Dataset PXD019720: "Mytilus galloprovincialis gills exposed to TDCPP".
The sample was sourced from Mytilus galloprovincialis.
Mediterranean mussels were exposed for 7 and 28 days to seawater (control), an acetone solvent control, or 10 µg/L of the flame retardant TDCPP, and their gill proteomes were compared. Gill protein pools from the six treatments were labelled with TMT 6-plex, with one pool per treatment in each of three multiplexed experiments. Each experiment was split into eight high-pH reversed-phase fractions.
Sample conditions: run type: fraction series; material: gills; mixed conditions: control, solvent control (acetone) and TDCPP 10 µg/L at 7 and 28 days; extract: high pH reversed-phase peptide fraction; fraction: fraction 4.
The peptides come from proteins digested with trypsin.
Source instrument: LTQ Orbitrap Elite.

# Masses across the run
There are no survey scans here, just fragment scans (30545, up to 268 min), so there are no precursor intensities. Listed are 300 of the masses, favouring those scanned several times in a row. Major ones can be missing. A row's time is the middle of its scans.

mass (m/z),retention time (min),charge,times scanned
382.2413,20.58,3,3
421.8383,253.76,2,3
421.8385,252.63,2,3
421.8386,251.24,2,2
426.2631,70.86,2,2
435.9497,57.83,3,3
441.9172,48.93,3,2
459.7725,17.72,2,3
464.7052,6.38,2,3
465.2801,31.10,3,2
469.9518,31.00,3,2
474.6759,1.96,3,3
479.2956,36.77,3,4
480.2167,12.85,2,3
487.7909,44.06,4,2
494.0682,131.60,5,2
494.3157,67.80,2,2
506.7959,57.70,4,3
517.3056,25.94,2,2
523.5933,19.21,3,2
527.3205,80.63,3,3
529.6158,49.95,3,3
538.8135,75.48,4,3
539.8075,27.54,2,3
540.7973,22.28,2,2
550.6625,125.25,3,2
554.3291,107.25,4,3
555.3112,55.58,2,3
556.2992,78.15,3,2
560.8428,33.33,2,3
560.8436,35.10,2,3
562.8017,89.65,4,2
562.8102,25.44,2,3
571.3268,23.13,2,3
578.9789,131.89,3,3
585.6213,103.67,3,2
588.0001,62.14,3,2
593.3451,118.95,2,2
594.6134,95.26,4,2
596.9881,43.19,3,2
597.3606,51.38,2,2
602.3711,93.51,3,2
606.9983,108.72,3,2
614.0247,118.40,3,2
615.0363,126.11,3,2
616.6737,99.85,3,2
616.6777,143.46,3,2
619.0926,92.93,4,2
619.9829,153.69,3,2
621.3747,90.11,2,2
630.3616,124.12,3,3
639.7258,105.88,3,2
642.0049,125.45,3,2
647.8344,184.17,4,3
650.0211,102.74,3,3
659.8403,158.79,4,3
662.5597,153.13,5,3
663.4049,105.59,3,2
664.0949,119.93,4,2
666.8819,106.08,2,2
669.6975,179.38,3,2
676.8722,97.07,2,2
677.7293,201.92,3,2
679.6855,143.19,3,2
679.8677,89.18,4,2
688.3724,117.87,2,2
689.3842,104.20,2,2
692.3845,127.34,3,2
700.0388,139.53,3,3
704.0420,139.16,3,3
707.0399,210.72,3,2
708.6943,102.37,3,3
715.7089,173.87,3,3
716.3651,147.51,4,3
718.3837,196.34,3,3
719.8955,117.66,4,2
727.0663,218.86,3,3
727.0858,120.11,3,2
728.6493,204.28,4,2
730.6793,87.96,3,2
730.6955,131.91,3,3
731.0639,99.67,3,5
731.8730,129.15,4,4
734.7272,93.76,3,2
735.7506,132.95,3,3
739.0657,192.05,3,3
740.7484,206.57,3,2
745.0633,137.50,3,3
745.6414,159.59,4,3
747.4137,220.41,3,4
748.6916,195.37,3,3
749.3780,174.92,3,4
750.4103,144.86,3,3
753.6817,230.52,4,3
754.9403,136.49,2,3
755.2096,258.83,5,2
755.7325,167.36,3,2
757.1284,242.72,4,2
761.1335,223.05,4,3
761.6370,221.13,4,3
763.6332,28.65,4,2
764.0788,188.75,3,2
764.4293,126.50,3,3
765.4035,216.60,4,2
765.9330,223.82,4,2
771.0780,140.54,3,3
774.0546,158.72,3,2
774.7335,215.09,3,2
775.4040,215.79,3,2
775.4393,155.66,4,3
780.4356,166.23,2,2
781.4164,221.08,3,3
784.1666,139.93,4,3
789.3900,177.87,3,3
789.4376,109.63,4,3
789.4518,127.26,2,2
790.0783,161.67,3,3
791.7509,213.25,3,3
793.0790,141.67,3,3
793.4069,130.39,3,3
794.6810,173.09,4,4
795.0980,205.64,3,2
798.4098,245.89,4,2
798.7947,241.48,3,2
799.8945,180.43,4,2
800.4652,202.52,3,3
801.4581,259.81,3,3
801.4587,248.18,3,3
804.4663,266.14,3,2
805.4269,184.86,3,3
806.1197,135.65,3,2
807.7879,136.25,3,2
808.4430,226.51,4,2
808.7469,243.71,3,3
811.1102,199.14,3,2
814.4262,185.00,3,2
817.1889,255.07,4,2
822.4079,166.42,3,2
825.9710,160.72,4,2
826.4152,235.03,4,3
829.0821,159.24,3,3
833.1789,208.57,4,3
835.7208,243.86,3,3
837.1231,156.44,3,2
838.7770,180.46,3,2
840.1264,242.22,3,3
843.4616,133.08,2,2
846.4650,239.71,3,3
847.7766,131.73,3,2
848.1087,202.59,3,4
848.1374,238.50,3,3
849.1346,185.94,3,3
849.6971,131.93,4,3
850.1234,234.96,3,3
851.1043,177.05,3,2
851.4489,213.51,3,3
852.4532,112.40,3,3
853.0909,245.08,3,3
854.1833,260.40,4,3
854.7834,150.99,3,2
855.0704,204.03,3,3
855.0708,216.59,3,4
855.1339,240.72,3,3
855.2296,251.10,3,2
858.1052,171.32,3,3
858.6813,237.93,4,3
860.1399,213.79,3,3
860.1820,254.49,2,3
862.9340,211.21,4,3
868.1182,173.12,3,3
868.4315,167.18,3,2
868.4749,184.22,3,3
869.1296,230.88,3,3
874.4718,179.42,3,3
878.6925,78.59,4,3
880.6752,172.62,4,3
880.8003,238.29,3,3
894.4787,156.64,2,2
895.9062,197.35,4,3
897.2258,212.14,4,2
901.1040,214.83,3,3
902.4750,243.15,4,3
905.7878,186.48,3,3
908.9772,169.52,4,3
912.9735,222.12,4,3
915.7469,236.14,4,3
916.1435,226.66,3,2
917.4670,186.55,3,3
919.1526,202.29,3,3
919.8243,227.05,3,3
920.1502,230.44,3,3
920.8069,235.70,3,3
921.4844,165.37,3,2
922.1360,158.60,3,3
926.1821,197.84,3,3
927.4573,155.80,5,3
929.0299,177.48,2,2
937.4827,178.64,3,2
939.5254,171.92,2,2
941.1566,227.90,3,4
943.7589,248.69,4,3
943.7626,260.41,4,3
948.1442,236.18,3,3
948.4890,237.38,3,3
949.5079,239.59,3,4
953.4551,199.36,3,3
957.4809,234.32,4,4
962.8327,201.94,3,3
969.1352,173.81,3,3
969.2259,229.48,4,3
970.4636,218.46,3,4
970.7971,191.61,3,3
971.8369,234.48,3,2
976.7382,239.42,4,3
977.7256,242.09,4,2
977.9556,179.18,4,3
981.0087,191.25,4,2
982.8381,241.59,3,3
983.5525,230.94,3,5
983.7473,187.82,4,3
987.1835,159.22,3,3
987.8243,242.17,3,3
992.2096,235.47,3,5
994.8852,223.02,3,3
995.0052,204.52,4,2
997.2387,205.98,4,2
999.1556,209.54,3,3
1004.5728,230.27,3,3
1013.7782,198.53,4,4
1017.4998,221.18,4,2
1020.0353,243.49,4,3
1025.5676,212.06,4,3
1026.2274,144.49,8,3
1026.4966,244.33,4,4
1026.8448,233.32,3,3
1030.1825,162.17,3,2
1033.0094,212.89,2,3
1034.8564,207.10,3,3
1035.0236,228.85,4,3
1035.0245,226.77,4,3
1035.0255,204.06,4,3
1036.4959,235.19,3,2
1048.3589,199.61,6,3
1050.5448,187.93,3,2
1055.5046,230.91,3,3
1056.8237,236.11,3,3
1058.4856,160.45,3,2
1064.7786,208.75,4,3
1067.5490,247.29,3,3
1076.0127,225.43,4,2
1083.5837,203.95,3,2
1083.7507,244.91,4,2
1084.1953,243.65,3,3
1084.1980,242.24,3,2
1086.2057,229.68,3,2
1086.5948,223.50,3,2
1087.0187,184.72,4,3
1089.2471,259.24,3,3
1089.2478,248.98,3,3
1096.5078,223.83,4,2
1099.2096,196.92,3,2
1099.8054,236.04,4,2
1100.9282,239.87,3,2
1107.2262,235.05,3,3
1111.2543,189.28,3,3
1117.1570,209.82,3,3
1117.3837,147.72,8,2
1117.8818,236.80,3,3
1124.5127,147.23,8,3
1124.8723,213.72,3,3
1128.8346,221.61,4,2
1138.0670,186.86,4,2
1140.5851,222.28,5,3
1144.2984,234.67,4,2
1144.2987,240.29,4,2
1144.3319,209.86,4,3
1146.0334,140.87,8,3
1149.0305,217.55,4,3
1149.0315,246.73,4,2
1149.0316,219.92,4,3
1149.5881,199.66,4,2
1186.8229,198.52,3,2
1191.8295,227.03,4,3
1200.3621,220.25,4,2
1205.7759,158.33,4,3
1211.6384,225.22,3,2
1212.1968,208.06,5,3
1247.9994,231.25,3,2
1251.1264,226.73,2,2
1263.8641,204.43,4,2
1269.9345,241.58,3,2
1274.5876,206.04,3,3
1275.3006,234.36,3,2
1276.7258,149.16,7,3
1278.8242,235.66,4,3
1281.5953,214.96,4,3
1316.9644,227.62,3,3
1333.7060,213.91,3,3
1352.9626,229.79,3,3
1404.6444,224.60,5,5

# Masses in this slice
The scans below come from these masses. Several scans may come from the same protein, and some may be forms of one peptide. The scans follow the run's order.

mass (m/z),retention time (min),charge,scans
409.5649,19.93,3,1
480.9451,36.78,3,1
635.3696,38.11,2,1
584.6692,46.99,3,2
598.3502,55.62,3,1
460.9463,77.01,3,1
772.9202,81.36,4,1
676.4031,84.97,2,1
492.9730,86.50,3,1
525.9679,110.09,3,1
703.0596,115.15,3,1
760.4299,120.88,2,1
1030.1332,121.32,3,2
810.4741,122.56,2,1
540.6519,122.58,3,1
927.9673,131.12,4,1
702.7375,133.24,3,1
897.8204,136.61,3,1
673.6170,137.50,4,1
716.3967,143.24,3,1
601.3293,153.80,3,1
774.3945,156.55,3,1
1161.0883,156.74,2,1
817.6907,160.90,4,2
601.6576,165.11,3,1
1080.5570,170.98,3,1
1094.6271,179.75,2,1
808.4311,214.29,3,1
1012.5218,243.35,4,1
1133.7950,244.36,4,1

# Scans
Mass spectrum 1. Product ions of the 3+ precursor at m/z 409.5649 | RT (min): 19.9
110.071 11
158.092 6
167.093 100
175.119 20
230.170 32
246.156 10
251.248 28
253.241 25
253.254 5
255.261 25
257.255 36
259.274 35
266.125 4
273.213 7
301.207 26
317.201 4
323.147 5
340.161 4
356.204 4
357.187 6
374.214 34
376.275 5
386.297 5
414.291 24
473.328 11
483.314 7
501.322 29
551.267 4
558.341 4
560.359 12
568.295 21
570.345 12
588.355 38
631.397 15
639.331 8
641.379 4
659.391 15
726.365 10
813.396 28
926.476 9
Peptide call: [TMT6plex]-ALSSAH[Carbamidomethyl]QAR
How sure: very likely
Marked peaks: 110.071 [Imm-H] | 158.092 [y(1)-NH3] | 175.119 [y(1)] | 230.170 [intact tag] | 246.156 [y(2)] | 266.125 [int AH[Carbamidomethyl]] | 273.213 [a(1)] | 301.207 [b(1)] | 323.147 [int H[Carbamidomethyl]Q] | 356.204 [y(3)-H2O] | 357.187 [y(3)-NH3] | 374.214 [y(3)] | 386.297 [a(2)] | 414.291 [b(2)] | 473.328 [a(3)] | 483.314 [b(3)-H2O] | 501.322 [b(3)] | 551.267 [y(4)-NH3] | 560.359 [a(4)] | 568.295 [y(4)] | 570.345 [b(4)-H2O] | 588.355 [b(4)] | 631.397 [a(5)] | 639.331 [y(5)] | 641.379 [b(5)-H2O] | 659.391 [b(5)] | 726.365 [y(6)] | 813.396 [y(7)] | 926.476 [y(8)]

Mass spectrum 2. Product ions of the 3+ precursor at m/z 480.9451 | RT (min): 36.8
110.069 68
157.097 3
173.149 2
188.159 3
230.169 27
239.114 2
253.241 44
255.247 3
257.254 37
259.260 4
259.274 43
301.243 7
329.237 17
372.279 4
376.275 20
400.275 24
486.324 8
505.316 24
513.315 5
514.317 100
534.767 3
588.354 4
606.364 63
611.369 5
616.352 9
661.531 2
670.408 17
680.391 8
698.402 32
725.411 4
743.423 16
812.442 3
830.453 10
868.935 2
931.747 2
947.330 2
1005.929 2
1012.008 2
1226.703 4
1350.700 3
Peptide call: [TMT6plex]-VANPSHTEK[TMT6plex]
How sure: near certain
Marked peaks: 110.069 [Imm-H] | 230.169 [intact tag] | 239.114 [int HT] | 301.243 [a(1)] | 329.237 [b(1)] | 372.279 [a(2)] | 376.275 [y(1)] | 400.275 [b(2)] | 486.324 [a(3)] | 505.316 [y(2)] | 514.317 [b(3)] | 588.354 [y(3)-H2O] | 606.364 [y(3)] | 611.369 [b(4)] | 670.408 [a(5)] | 680.391 [b(5)-H2O] | 698.402 [b(5)] | 725.411 [y(4)-H2O] | 743.423 [y(4)] | 812.442 [y(5)-H2O] | 830.453 [y(5)]

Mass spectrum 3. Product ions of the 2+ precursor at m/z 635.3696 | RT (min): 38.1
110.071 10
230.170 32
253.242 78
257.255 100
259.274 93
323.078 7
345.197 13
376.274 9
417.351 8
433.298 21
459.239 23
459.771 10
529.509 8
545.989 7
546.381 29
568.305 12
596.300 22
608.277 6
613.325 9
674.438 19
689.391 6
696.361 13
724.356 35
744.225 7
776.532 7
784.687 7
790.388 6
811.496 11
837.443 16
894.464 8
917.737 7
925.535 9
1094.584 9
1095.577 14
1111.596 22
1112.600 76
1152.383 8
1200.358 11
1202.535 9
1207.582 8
Peptide call: [TMT6plex]-DNHQLGK[TMT6plex]
How sure: near certain
Marked peaks: 110.071 [Imm-H] | 230.170 [intact tag] | 345.197 [b(1)] | 376.274 [y(1)] | 433.298 [y(2)] | 459.239 [b(2)] | 546.381 [y(3)] | 568.305 [a(3)] | 596.300 [b(3)] | 674.438 [y(4)] | 696.361 [a(4)] | 724.356 [b(4)] | 811.496 [y(5)] | 837.443 [b(5)] | 894.464 [b(6)] | 925.535 [y(6)]

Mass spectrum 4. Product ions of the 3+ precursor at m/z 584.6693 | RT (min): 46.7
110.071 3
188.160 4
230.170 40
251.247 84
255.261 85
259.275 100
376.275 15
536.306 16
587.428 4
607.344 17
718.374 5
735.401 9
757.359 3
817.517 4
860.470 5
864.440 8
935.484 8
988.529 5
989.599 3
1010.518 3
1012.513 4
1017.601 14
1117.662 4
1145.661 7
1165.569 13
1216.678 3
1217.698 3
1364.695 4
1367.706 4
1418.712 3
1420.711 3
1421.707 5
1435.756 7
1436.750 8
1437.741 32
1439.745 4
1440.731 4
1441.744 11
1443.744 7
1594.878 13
Peptide call: [TMT6plex]-K[TMT6plex]TEAEQAC[Carbamidomethyl]K[TMT6plex]
How sure: near certain
Marked peaks: 230.170 [intact tag] | 376.275 [y(1)] | 536.306 [y(2)] | 587.428 [b(1)] | 607.344 [y(3)] | 718.374 [y(4)-NH3] | 735.401 [y(4)] | 817.517 [b(3)] | 864.440 [y(5)] | 935.484 [y(6)] | 989.599 [a(5)] | 1017.601 [b(5)] | 1117.662 [a(6)] | 1145.661 [b(6)] | 1165.569 [y(8)]

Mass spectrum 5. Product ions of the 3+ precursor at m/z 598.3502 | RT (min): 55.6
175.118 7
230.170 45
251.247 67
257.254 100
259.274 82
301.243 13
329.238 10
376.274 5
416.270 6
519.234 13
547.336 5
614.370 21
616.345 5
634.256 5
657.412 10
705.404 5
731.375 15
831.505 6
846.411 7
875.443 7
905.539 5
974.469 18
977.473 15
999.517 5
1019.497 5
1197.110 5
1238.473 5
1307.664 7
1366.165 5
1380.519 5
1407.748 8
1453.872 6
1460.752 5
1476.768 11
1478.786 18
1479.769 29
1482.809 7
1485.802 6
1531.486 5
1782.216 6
Peptide call: [TMT6plex]-VSAEDK[TMT6plex]GTGNK[TMT6plex]
How sure: very likely
Marked peaks: 230.170 [intact tag] | 301.243 [a(1)] | 329.238 [b(1)] | 376.274 [y(1)] | 416.270 [b(2)] | 547.336 [y(3)] | 616.345 [b(4)] | 705.404 [y(5)] | 731.375 [b(5)]

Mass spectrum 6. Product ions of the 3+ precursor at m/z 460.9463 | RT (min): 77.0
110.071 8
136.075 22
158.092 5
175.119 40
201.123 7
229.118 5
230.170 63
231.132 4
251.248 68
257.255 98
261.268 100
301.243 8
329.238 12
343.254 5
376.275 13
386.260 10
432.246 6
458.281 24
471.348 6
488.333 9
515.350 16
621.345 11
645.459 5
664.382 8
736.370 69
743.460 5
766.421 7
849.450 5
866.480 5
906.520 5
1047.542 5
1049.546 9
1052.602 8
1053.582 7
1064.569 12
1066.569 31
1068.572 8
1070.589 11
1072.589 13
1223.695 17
Peptide call: [TMT6plex]-VEYDIK[TMT6plex]R
How sure: near certain
Marked peaks: 136.075 [Imm-Y] | 158.092 [y(1)-NH3] | 175.119 [y(1)] | 230.170 [intact tag] | 301.243 [a(1)] | 329.238 [b(1)] | 458.281 [b(2)] | 515.350 [y(2)-NH3] | 621.345 [b(3)] | 645.459 [y(3)] | 736.370 [b(4)] | 743.460 [y(4)-NH3] | 849.450 [b(5)] | 906.520 [y(5)-NH3] | 1052.602 [y(6)]

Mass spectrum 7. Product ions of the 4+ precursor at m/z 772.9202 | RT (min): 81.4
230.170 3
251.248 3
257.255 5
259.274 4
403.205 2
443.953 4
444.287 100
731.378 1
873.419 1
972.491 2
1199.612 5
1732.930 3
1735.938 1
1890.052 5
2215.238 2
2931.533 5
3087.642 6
Peptide call: [TMT6plex]-VSAEDK[TMT6plex]GTGNK[TMT6plex]N[Deamidated]NIVIQNDNNR
How sure: toss-up
Competing matches: [TMT6plex]-VSAEDK[TMT6plex]GTGN[Deamidated]K[TMT6plex]NNIVIQNDNNR, long shot
The peaks do not settle the modification site.
Marked peaks under the best match: 230.170 [intact tag] | 403.205 [y(3)] | 731.378 [b(5)] | 873.419 [y(7)] | 972.491 [y(8)] | 1199.612 [y(10)] | 1890.052 [b(12)]

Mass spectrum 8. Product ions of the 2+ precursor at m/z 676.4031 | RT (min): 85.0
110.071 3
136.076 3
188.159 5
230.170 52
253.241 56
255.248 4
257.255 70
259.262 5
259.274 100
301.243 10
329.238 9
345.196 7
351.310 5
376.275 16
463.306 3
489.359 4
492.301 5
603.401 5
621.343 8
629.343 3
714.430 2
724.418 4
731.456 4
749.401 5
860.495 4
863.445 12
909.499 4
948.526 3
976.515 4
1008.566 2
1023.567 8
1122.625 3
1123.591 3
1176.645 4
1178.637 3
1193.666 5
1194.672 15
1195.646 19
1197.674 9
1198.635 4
Peptide call: [TMT6plex]-VYEQNIK[TMT6plex]
How sure: near certain
Marked peaks: 136.076 [Imm-Y] | 230.170 [intact tag] | 301.243 [a(1)] | 329.238 [b(1)] | 376.275 [y(1)] | 489.359 [y(2)] | 492.301 [b(2)] | 603.401 [y(3)] | 621.343 [b(3)] | 714.430 [y(4)-NH3] | 731.456 [y(4)] | 749.401 [b(4)] | 860.495 [y(5)] | 863.445 [b(5)] | 1023.567 [y(6)]

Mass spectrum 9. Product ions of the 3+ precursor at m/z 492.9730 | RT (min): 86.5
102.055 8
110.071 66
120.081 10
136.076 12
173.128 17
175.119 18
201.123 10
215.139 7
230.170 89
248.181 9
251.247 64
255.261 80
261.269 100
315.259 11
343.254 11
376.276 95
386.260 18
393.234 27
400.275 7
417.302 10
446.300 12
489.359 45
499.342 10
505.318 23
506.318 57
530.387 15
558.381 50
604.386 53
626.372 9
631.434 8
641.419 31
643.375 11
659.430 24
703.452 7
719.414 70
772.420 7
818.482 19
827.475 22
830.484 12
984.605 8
Peptide call: SK[TMT6plex]LTVDDIK[TMT6plex]
How sure: near certain
Marked peaks: 230.170 [intact tag] | 376.276 [y(1)] | 417.302 [a(2)] | 489.359 [y(2)] | 530.387 [a(3)] | 558.381 [b(3)] | 604.386 [y(3)] | 631.434 [a(4)] | 641.419 [b(4)-H2O] | 659.430 [b(4)] | 719.414 [y(4)] | 818.482 [y(5)]

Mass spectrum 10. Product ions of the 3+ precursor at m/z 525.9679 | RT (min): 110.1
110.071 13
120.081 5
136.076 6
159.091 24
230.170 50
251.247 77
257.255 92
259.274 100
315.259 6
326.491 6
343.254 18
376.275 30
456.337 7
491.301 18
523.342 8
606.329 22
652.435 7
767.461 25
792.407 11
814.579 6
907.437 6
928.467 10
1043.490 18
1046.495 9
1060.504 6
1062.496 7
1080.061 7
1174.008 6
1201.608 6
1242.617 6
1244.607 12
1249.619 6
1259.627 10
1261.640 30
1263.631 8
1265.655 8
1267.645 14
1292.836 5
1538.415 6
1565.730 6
Peptide call: [TMT6plex]-LIGRDWDDK[TMT6plex]
How sure: near certain
Marked peaks: 159.091 [Imm-W] | 230.170 [intact tag] | 315.259 [a(1)] | 343.254 [b(1)] | 376.275 [y(1)] | 456.337 [b(2)] | 491.301 [y(2)] | 606.329 [y(3)] | 652.435 [b(4)-NH3] | 767.461 [b(5)-NH3] | 792.407 [y(4)] | 907.437 [y(5)]

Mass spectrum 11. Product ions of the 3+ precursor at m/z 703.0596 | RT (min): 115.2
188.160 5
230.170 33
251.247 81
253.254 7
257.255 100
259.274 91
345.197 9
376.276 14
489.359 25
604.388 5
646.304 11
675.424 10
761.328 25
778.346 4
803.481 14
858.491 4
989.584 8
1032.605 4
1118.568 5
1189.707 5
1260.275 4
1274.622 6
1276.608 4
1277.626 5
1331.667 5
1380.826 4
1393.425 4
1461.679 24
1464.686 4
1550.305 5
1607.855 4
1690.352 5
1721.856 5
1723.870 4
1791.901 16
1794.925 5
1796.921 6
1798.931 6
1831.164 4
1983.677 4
Peptide call: [TMT6plex]-DWDDK[TMT6plex]SVQADIK[TMT6plex]
How sure: near certain
Marked peaks: 230.170 [intact tag] | 345.197 [b(1)] | 376.276 [y(1)] | 489.359 [y(2)] | 604.388 [y(3)] | 646.304 [b(3)] | 675.424 [y(4)] | 761.328 [b(4)] | 803.481 [y(5)] | 989.584 [y(7)]

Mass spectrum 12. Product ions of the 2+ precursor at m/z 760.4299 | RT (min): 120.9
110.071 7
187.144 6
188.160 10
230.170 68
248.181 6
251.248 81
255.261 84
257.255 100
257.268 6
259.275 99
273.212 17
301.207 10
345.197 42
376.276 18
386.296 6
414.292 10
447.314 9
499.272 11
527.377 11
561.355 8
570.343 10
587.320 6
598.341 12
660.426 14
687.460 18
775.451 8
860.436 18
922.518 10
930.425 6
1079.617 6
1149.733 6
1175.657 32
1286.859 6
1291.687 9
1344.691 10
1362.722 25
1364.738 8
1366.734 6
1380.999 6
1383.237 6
Peptide call: [TMT6plex]-DPGVFDVNAK[TMT6plex]
How sure: near certain
Marked peaks: 230.170 [intact tag] | 345.197 [b(1)] | 376.276 [y(1)] | 447.314 [y(2)] | 499.272 [b(3)] | 561.355 [y(3)] | 570.343 [a(4)] | 598.341 [b(4)] | 660.426 [y(4)] | 775.451 [y(5)] | 860.436 [b(6)] | 922.518 [y(6)] | 1175.657 [y(9)]

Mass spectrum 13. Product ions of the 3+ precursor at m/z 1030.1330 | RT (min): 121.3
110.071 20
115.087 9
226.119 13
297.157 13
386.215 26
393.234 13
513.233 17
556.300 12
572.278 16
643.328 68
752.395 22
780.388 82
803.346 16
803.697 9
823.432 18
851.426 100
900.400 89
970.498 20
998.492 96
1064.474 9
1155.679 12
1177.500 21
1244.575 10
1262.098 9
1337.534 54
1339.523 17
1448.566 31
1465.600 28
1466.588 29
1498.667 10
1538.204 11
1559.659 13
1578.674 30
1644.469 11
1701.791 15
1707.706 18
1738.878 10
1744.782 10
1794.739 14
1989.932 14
Peptide call: [TMT6plex]-YYSHAFPQASELQC[Carbamidomethyl]NYPC[Carbamidomethyl]AGEPNR
How sure: near certain
Marked peaks: 110.071 [Imm-H] | 226.119 [int PQ] | 297.157 [int PQA] | 386.215 [y(3)] | 393.234 [b(1)] | 513.233 [int PQASE] | 556.300 [b(2)] | 572.278 [y(5)] | 643.328 [b(3)] | 752.395 [a(4)] | 780.388 [b(4)] | 803.346 [y(7)] | 823.432 [a(5)] | 851.426 [b(5)] | 900.400 [y(8)] | 970.498 [a(6)] | 998.492 [b(6)] | 1177.500 [y(10)] | 1337.534 [y(11)] | 1448.566 [y(12)-NH3] | 1465.600 [y(12)] | 1578.674 [y(13)] | 1707.706 [y(14)] | 1794.739 [y(15)]

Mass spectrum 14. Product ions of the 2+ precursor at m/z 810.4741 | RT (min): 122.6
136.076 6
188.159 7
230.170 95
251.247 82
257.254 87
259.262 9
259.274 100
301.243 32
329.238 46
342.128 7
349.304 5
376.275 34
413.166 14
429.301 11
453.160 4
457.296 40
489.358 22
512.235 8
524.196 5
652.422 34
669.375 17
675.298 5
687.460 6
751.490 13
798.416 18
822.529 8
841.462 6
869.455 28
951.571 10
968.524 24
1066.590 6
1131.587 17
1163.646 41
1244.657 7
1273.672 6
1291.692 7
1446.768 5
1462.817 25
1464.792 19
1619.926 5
Peptide call: [TMT6plex]-VQPDEAVYLK[TMT6plex]
How sure: near certain
Marked peaks: 136.076 [Imm-Y] | 230.170 [intact tag] | 301.243 [a(1)] | 329.238 [b(1)] | 342.128 [int PDE] | 376.275 [y(1)] | 413.166 [int PDEA] | 429.301 [a(2)] | 457.296 [b(2)] | 489.358 [y(2)] | 512.235 [int PDEAV] | 652.422 [y(3)] | 669.375 [b(4)] | 675.298 [int PDEAVY] | 751.490 [y(4)] | 798.416 [b(5)] | 822.529 [y(5)] | 841.462 [a(6)] | 869.455 [b(6)] | 951.571 [y(6)] | 968.524 [b(7)] | 1066.590 [y(7)] | 1131.587 [b(8)] | 1163.646 [y(8)]

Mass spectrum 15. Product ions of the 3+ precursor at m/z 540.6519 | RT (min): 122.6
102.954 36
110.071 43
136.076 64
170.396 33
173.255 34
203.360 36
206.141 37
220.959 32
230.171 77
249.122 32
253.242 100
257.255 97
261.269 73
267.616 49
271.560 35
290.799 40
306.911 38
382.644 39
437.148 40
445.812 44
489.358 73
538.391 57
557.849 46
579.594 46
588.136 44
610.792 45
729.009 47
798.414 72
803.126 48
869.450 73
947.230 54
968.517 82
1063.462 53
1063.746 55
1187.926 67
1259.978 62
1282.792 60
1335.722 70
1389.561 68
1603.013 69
Same neutral mass as scan 14, in a different charge state and at about the same time. Recurring here: that scan's b(5), b(6), b(7) and y(2).
Peptide call: [TMT6plex]-VQPDEAVYLK[TMT6plex]
How sure: very likely
Marked peaks: 136.076 [Imm-Y] | 230.171 [intact tag] | 489.358 [y(2)] | 798.414 [b(5)] | 869.450 [b(6)] | 968.517 [b(7)]

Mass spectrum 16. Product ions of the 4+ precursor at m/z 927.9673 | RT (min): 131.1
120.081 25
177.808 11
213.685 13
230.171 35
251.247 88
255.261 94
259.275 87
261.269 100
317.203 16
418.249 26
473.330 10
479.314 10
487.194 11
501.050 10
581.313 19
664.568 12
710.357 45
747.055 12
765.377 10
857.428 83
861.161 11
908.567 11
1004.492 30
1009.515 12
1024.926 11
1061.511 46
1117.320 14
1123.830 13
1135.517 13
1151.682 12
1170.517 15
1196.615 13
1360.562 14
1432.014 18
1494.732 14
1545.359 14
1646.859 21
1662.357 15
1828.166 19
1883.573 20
Peptide call: [TMT6plex]-STYEFFGPNTDYDDK[TMT6plex]DNK[TMT6plex]EYQSK[TMT6plex] isolated at M+1
How sure: likely
Competing matches: [TMT6plex]-STYEFFGPN[Deamidated]TDYDDK[TMT6plex]DNK[TMT6plex]EYQSK[TMT6plex], long shot; [TMT6plex]-STYEFFGPNTDYDDK[TMT6plex]DN[Deamidated]K[TMT6plex]EYQSK[TMT6plex], long shot
Deamidation and a 13C precursor both add about 1 Da.
Marked peaks under the best match: 120.081 [Imm-F] | 230.171 [intact tag] | 317.203 [b(1)] | 418.249 [b(2)] | 581.313 [b(3)] | 710.357 [b(4)] | 857.428 [b(5)] | 1004.492 [b(6)] | 1061.511 [b(7)]

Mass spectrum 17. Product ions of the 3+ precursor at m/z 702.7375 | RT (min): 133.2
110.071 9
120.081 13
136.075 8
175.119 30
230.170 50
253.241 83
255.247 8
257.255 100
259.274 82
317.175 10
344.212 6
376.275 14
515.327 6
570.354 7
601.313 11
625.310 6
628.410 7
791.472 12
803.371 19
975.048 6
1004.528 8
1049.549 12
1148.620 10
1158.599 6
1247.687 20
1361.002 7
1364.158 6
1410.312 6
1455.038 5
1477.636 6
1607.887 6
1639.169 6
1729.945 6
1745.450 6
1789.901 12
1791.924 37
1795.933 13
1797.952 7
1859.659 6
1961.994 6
Peptide call: [TMT6plex]-NQEK[TMT6plex]VEEYIVQLR
How sure: very likely
Marked peaks: 136.075 [Imm-Y] | 175.119 [y(1)] | 230.170 [intact tag] | 344.212 [b(1)] | 515.327 [y(4)] | 601.313 [b(3)] | 628.410 [y(5)] | 791.472 [y(6)] | 1049.549 [y(8)] | 1148.620 [y(9)]

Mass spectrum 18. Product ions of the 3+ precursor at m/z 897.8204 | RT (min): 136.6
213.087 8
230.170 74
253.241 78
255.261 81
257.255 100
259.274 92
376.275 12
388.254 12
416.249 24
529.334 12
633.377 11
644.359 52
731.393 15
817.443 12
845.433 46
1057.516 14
Peptide call: [TMT6plex]-WLDSNPDATTEELK[TMT6plex]EQK[TMT6plex]
How sure: near certain
Marked peaks: 230.170 [intact tag] | 376.275 [y(1)] | 388.254 [a(1)] | 416.249 [b(1)] | 529.334 [b(2)] | 633.377 [y(3)] | 644.359 [b(3)] | 731.393 [b(4)] | 817.443 [a(5)] | 845.433 [b(5)] | 1057.516 [b(7)]

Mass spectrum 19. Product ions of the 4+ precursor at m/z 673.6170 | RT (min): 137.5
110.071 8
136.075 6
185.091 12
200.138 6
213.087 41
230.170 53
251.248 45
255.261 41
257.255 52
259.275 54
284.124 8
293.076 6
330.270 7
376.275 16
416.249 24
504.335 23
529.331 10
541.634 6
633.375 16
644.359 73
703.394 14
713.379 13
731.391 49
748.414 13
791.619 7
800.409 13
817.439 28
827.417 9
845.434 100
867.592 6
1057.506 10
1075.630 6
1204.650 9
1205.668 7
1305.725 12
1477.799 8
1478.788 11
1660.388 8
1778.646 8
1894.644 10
The same neutral mass as scan 18, at another charge. The peaks in common include that scan's b(1), b(2), b(3), b(4), b(5), b(7), y(1) and y(3).
Peptide call: [TMT6plex]-WLDSNPDATTEELK[TMT6plex]EQK[TMT6plex]
How sure: near certain
Marked peaks: 185.091 [int PD-CO] | 213.087 [int PD] | 230.170 [intact tag] | 284.124 [int PDA] | 376.275 [y(1)] | 416.249 [b(1)] | 504.335 [y(2)] | 529.331 [b(2)] | 633.375 [y(3)] | 644.359 [b(3)] | 703.394 [a(4)] | 713.379 [b(4)-H2O] | 731.391 [b(4)] | 817.439 [a(5)] | 827.417 [b(5)-H2O] | 845.434 [b(5)] | 1057.506 [b(7)]

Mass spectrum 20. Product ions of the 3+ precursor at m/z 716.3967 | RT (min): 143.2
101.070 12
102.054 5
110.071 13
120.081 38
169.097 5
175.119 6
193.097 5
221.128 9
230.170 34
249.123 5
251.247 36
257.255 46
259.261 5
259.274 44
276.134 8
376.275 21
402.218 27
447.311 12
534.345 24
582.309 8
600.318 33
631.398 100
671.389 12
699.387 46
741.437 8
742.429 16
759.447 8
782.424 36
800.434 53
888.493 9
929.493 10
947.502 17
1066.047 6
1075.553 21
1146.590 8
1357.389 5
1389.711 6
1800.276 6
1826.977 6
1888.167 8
Peptide call: [TMT6plex]-GDPTVTFQALEQPSAK[TMT6plex]
How sure: near certain
Marked peaks: 101.070 [Imm-Q] | 102.054 [Imm-E] | 120.081 [Imm-F] | 221.128 [int TF-CO] | 230.170 [intact tag] | 249.123 [int TF] | 276.134 [int FQ] | 376.275 [y(1)] | 402.218 [b(2)] | 447.311 [y(2)] | 534.345 [y(3)] | 582.309 [b(4)-H2O] | 600.318 [b(4)] | 631.398 [y(4)] | 671.389 [a(5)] | 699.387 [b(5)] | 741.437 [y(5)-H2O] | 742.429 [y(5)-NH3] | 782.424 [b(6)-H2O] | 800.434 [b(6)] | 888.493 [y(6)] | 929.493 [b(7)-H2O] | 947.502 [b(7)] | 1075.553 [b(8)] | 1146.590 [b(9)]

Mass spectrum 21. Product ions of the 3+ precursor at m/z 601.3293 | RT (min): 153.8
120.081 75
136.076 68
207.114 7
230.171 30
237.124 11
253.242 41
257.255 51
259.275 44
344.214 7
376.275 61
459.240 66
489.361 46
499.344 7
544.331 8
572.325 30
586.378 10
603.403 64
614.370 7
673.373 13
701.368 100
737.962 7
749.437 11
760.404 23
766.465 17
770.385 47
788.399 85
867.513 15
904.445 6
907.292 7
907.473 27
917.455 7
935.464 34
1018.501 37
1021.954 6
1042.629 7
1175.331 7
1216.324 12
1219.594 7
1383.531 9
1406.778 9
Peptide call: [TMT6plex]-NDLESFTYNLK[TMT6plex]
How sure: near certain
Marked peaks: 120.081 [Imm-F] | 136.076 [Imm-Y] | 230.171 [intact tag] | 344.214 [b(1)] | 376.275 [y(1)] | 459.240 [b(2)] | 489.361 [y(2)] | 544.331 [a(3)] | 572.325 [b(3)] | 586.378 [y(3)-NH3] | 603.403 [y(3)] | 673.373 [a(4)] | 701.368 [b(4)] | 749.437 [y(4)-NH3] | 760.404 [a(5)] | 766.465 [y(4)] | 770.385 [b(5)-H2O] | 788.399 [b(5)] | 867.513 [y(5)] | 907.473 [a(6)] | 917.455 [b(6)-H2O] | 935.464 [b(6)] | 1018.501 [b(7)-H2O]

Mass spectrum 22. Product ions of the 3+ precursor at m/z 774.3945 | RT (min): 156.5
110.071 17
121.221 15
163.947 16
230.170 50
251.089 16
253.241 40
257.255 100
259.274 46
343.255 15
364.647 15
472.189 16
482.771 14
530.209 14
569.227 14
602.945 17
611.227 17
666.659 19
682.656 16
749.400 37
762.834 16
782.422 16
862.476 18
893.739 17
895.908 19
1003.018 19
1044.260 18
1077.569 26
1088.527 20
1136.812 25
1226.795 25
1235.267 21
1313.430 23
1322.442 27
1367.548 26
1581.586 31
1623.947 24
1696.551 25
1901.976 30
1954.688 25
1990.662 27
Peptide call: [TMT6plex]-INEYIAGSYDSPGDFSK[TMT6plex]
How sure: very likely
Marked peaks: 230.170 [intact tag] | 343.255 [b(1)] | 749.400 [b(4)] | 782.422 [y(5)] | 862.476 [b(5)] | 1077.569 [b(8)]

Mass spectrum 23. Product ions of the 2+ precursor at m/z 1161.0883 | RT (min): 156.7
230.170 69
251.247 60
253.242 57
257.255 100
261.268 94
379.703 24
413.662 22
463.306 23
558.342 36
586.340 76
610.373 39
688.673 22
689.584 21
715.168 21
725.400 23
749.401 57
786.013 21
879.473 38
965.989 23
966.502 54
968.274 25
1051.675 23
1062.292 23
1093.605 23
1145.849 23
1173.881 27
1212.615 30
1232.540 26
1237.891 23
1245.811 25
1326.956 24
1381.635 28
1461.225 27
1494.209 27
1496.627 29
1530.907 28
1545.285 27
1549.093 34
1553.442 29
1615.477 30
Peptide call: [TMT6plex]-INEYIAGSYDSPGDFSK[TMT6plex]
How sure: very likely
Marked peaks: 230.170 [intact tag] | 463.306 [y(2)] | 558.342 [a(3)] | 586.340 [b(3)] | 610.373 [y(3)] | 725.400 [y(4)] | 749.401 [b(4)] | 879.473 [y(6)] | 966.502 [y(7)]

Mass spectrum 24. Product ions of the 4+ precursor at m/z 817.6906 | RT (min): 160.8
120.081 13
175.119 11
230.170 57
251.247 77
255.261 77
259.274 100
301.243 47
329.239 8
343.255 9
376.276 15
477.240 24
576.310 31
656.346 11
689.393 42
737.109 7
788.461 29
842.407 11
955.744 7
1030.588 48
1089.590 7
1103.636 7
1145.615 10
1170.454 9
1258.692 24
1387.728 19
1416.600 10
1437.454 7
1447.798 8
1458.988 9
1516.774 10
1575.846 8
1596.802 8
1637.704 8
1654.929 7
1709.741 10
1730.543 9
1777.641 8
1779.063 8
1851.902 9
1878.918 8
Peptide call: [TMT6plex]-VM[Oxidation]EDADMK[TMT6plex]K[TMT6plex]EEIDEIVLVGGSTR
How sure: likely
Competing matches: [TMT6plex]-VMEDADM[Oxidation]K[TMT6plex]K[TMT6plex]EEIDEIVLVGGSTR, long shot
The peaks do not settle the modification site.
Marked peaks under the best match: 175.119 [y(1)] | 230.170 [intact tag] | 301.243 [a(1)] | 329.239 [b(1)] | 477.240 [y(5)] | 576.310 [y(6)] | 656.346 [b(4)-CH4SO] | 689.393 [y(7)] | 788.461 [y(8)] | 842.407 [b(6)-CH4SO] | 1030.588 [y(10)] | 1145.615 [y(11)] | 1258.692 [y(12)] | 1516.774 [y(14)]

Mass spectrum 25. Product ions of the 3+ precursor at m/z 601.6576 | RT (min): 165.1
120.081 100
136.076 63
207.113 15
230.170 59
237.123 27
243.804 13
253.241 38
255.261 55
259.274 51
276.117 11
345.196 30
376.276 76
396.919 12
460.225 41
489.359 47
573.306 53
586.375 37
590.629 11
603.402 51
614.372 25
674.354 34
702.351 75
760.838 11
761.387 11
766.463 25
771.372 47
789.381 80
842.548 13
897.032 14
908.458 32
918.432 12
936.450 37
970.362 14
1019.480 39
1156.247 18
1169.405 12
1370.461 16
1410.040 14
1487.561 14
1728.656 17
Relative to scan 21, the neutral mass is about 0.98 Da heavier. Recurring here: that scan's y(1), y(2), y(3) and y(4). Shifted by that mass: scan 21's b(1) to 345.196, b(2) to 460.225, b(3) to 573.306, b(4) to 702.351, b(5) to 789.381.
Peptide call: [TMT6plex]-N[Deamidated]DLESFTYNLK[TMT6plex]
How sure: near certain
Marked peaks: 120.081 [Imm-F] | 136.076 [Imm-Y] | 230.170 [intact tag] | 345.196 [b(1)] | 376.276 [y(1)] | 460.225 [b(2)] | 489.359 [y(2)] | 573.306 [b(3)] | 586.375 [y(3)-NH3] | 603.402 [y(3)] | 674.354 [a(4)] | 702.351 [b(4)] | 761.387 [a(5)] | 766.463 [y(4)] | 771.372 [b(5)-H2O] | 789.381 [b(5)] | 908.458 [a(6)] | 918.432 [b(6)-H2O] | 936.450 [b(6)] | 1019.480 [b(7)-H2O]

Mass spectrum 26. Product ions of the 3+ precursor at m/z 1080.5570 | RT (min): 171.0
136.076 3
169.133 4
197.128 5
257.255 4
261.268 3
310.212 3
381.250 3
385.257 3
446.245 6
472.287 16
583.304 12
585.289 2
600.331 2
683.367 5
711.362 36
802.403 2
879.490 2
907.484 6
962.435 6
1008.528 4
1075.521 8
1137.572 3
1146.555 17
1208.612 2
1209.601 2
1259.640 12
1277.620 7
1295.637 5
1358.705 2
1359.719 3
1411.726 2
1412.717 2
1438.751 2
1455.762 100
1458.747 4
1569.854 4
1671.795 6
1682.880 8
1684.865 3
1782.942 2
Peptide call: [TMT6plex]-TDHQPVTEASYVNIPVIALC[Carbamidomethyl]NTDSPLR
How sure: near certain
Marked peaks: 136.076 [Imm-Y] | 169.133 [int PV-CO] | 197.128 [int PV] | 310.212 [int IPV] | 381.250 [int PVIA] | 385.257 [y(3)] | 446.245 [b(2)] | 472.287 [y(4)] | 583.304 [b(3)] | 585.289 [int PVTEAS] | 683.367 [a(4)] | 711.362 [b(4)] | 802.403 [y(7)] | 879.490 [a(6)] | 907.484 [b(6)] | 962.435 [y(8)] | 1008.528 [b(7)] | 1075.521 [y(9)] | 1137.572 [b(8)] | 1146.555 [y(10)] | 1208.612 [b(9)] | 1259.640 [y(11)] | 1277.620 [b(10)-H2O] | 1295.637 [b(10)] | 1358.705 [y(12)] | 1359.719 [y(12) isotope] | 1455.762 [y(13)] | 1682.880 [y(15)]

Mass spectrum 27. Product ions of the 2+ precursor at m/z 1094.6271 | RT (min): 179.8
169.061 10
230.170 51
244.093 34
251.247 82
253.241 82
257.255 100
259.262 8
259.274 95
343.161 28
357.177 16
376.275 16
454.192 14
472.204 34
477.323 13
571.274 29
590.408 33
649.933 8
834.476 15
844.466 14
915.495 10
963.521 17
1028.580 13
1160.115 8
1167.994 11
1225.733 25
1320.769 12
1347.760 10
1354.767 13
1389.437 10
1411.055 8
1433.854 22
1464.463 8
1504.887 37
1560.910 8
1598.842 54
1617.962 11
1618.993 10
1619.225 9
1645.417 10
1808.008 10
Peptide call: [Acetyl]-SGGLDVLALK[TMT6plex]EEDITK[TMT6plex]
How sure: near certain
Marked peaks: 169.061 [b(2)-H2O] | 230.170 [intact tag] | 244.093 [b(3)] | 343.161 [int GGLD] | 357.177 [b(4)] | 376.275 [y(1)] | 454.192 [b(5)-H2O] | 472.204 [b(5)] | 477.323 [y(2)] | 571.274 [b(6)] | 590.408 [y(3)] | 834.476 [y(5)] | 963.521 [y(6)] | 1225.733 [b(10)] | 1320.769 [y(7)] | 1354.767 [b(11)] | 1433.854 [y(8)] | 1504.887 [y(9)] | 1598.842 [b(13)] | 1617.962 [y(10)]

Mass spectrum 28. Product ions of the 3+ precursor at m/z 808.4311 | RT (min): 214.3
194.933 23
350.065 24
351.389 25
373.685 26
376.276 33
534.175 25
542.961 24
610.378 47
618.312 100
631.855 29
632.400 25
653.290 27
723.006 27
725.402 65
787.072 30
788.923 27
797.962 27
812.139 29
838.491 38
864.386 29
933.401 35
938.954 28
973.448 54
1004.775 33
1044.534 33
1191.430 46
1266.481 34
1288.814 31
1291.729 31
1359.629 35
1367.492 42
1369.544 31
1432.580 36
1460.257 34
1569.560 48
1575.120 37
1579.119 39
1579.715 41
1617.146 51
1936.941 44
Peptide call: [TMT6plex]-GEMAPEEVTGELLLDSFK[TMT6plex]
How sure: very likely
Marked peaks: 376.276 [y(1)] | 610.378 [y(3)] | 618.312 [b(4)] | 725.402 [y(4)] | 838.491 [y(5)] | 973.448 [b(7)] | 1359.629 [b(11)]

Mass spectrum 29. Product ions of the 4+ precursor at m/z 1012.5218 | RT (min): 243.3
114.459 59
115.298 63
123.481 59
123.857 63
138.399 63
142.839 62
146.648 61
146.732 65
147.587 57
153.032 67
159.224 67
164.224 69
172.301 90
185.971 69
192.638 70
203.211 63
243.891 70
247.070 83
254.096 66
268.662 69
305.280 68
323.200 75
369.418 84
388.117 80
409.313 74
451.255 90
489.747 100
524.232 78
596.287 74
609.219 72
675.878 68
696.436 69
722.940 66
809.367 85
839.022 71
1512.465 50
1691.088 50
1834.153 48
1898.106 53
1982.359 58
Peptide call: not identified

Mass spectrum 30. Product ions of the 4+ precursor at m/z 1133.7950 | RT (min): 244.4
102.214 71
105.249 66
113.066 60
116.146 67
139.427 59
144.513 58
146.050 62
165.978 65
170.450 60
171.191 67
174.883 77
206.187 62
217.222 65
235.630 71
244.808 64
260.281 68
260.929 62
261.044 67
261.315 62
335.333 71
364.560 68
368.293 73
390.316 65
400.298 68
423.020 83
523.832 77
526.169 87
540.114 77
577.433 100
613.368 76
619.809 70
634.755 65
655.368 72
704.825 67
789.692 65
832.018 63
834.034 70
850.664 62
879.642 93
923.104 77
Peptide call: no reliable match

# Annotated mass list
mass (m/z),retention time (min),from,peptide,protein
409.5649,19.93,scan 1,[TMT6plex]-ALSSAH[Carbamidomethyl]QAR,Endoplasmic reticulum chaperone BIP (A0A8B6DZ82)
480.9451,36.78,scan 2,[TMT6plex]-VANPSHTEK[TMT6plex],adenylate kinase (A0A8B6BEU5)
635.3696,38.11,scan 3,[TMT6plex]-DNHQLGK[TMT6plex],Endoplasmic reticulum chaperone BIP (A0A8B6DZ82)
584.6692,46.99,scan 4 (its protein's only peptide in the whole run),[TMT6plex]-K[TMT6plex]TEAEQAC[Carbamidomethyl]K[TMT6plex],Uncharacterized protein (A0A8B6G8X2) (rests on one peptide)
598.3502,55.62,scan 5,[TMT6plex]-VSAEDK[TMT6plex]GTGNK[TMT6plex],Endoplasmic reticulum chaperone BIP (A0A8B6DZ82)
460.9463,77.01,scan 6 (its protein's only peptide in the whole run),[TMT6plex]-VEYDIK[TMT6plex]R,Calcium uniporter protein (A0A8B6EVC3) (rests on one peptide)
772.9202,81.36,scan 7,[TMT6plex]-VSAEDK[TMT6plex]GTGNK[TMT6plex]N[Deamidated]NIVIQNDNNR (only a guess),"Endoplasmic reticulum chaperone BIP (A0A8B6DZ82), if the peptide is right"
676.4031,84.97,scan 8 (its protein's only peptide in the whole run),[TMT6plex]-VYEQNIK[TMT6plex],Uncharacterized protein (A0A8B6CEQ5) (rests on one peptide)
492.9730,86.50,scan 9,SK[TMT6plex]LTVDDIK[TMT6plex],Glucose-6-phosphate 1-dehydrogenase (A0A8B6F4F8)
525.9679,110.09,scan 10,[TMT6plex]-LIGRDWDDK[TMT6plex],Endoplasmic reticulum chaperone BIP (A0A8B6DZ82)
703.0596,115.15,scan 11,[TMT6plex]-DWDDK[TMT6plex]SVQADIK[TMT6plex],Endoplasmic reticulum chaperone BIP (A0A8B6DZ82)
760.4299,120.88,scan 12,[TMT6plex]-DPGVFDVNAK[TMT6plex],Ras GTPase-activating-like protein IQGAP1 (A0A8B6EJ05)
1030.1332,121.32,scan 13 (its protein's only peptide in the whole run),[TMT6plex]-YYSHAFPQASELQC[Carbamidomethyl]NYPC[Carbamidomethyl]AGEPNR,WSC domain-containing protein (A0A8B6EF31) (rests on one peptide)
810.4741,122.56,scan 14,[TMT6plex]-VQPDEAVYLK[TMT6plex],Glucose-6-phosphate 1-dehydrogenase (A0A8B6F4F8)
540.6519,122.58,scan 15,[TMT6plex]-VQPDEAVYLK[TMT6plex],Glucose-6-phosphate 1-dehydrogenase (A0A8B6F4F8)
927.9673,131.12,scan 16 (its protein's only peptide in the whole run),[TMT6plex]-STYEFFGPNTDYDDK[TMT6plex]DNK[TMT6plex]EYQSK[TMT6plex] isolated at M+1 (uncertain),BTB/POZ domain-containing protein 8 (A0A8B6EPL8) (rests on one peptide)
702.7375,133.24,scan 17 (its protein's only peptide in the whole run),[TMT6plex]-NQEK[TMT6plex]VEEYIVQLR,Myosin XVI (A0A8B6CCH3) (rests on one peptide)
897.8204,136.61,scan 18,[TMT6plex]-WLDSNPDATTEELK[TMT6plex]EQK[TMT6plex],Endoplasmic reticulum chaperone BIP (A0A8B6DZ82)
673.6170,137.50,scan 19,[TMT6plex]-WLDSNPDATTEELK[TMT6plex]EQK[TMT6plex],Endoplasmic reticulum chaperone BIP (A0A8B6DZ82)
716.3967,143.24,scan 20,[TMT6plex]-GDPTVTFQALEQPSAK[TMT6plex],Ras GTPase-activating-like protein IQGAP1 (A0A8B6EJ05)
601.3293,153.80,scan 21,[TMT6plex]-NDLESFTYNLK[TMT6plex],Endoplasmic reticulum chaperone BIP (A0A8B6DZ82)
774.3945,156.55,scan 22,[TMT6plex]-INEYIAGSYDSPGDFSK[TMT6plex],Glucose-6-phosphate 1-dehydrogenase (A0A8B6F4F8)
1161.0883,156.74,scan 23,[TMT6plex]-INEYIAGSYDSPGDFSK[TMT6plex],Glucose-6-phosphate 1-dehydrogenase (A0A8B6F4F8)
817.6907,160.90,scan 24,[TMT6plex]-VM[Oxidation]EDADMK[TMT6plex]K[TMT6plex]EEIDEIVLVGGSTR (site uncertain),Endoplasmic reticulum chaperone BIP (A0A8B6DZ82)
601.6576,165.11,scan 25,[TMT6plex]-N[Deamidated]DLESFTYNLK[TMT6plex],Endoplasmic reticulum chaperone BIP (A0A8B6DZ82)
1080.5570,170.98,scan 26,[TMT6plex]-TDHQPVTEASYVNIPVIALC[Carbamidomethyl]NTDSPLR,Small ribosomal subunit protein uS2 (A0A8B6EKC0)
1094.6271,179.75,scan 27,[Acetyl]-SGGLDVLALK[TMT6plex]EEDITK[TMT6plex],Small ribosomal subunit protein uS2 (A0A8B6EKC0)
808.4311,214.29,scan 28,[TMT6plex]-GEMAPEEVTGELLLDSFK[TMT6plex],adenylate kinase (A0A8B6BEU5)
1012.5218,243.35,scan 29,unknown,-
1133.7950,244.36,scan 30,unknown,-

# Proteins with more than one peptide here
- Scans 1, 3, 5, 10, 11, 18, 19, 21, 24 and 25: 8 peptides of Endoplasmic reticulum chaperone BIP (MGAL_10B043700, A0A8B6DZ82). These scans cover residues 149-164, 348-356, 395-417, 525-531, 561-571, 613-623 and 654-670 of its 712 residues. Scan 7 may belong here too.
- Scans 2 and 28: 2 peptides of adenylate kinase (MGAL_10B065799, A0A8B6BEU5). These scans cover residues 247-264 and 669-677 of its 1080 residues.
- Scans 9, 14, 15, 22 and 23: 3 peptides of Glucose-6-phosphate 1-dehydrogenase (MGAL_10B052569, A0A8B6F4F8). These scans cover residues 107-115, 138-154 and 427-436 of its 552 residues.
- Scans 12 and 20: 2 peptides of Ras GTPase-activating-like protein IQGAP1 (MGAL_10B071058, A0A8B6EJ05). These scans cover residues 560-575 and 1602-1611 of its 1665 residues.
- Scans 26 and 27: 2 peptides of Small ribosomal subunit protein uS2 (MGAL_10B014739, A0A8B6EKC0). These scans cover residues 2-17 and 129-155 of its 302 residues.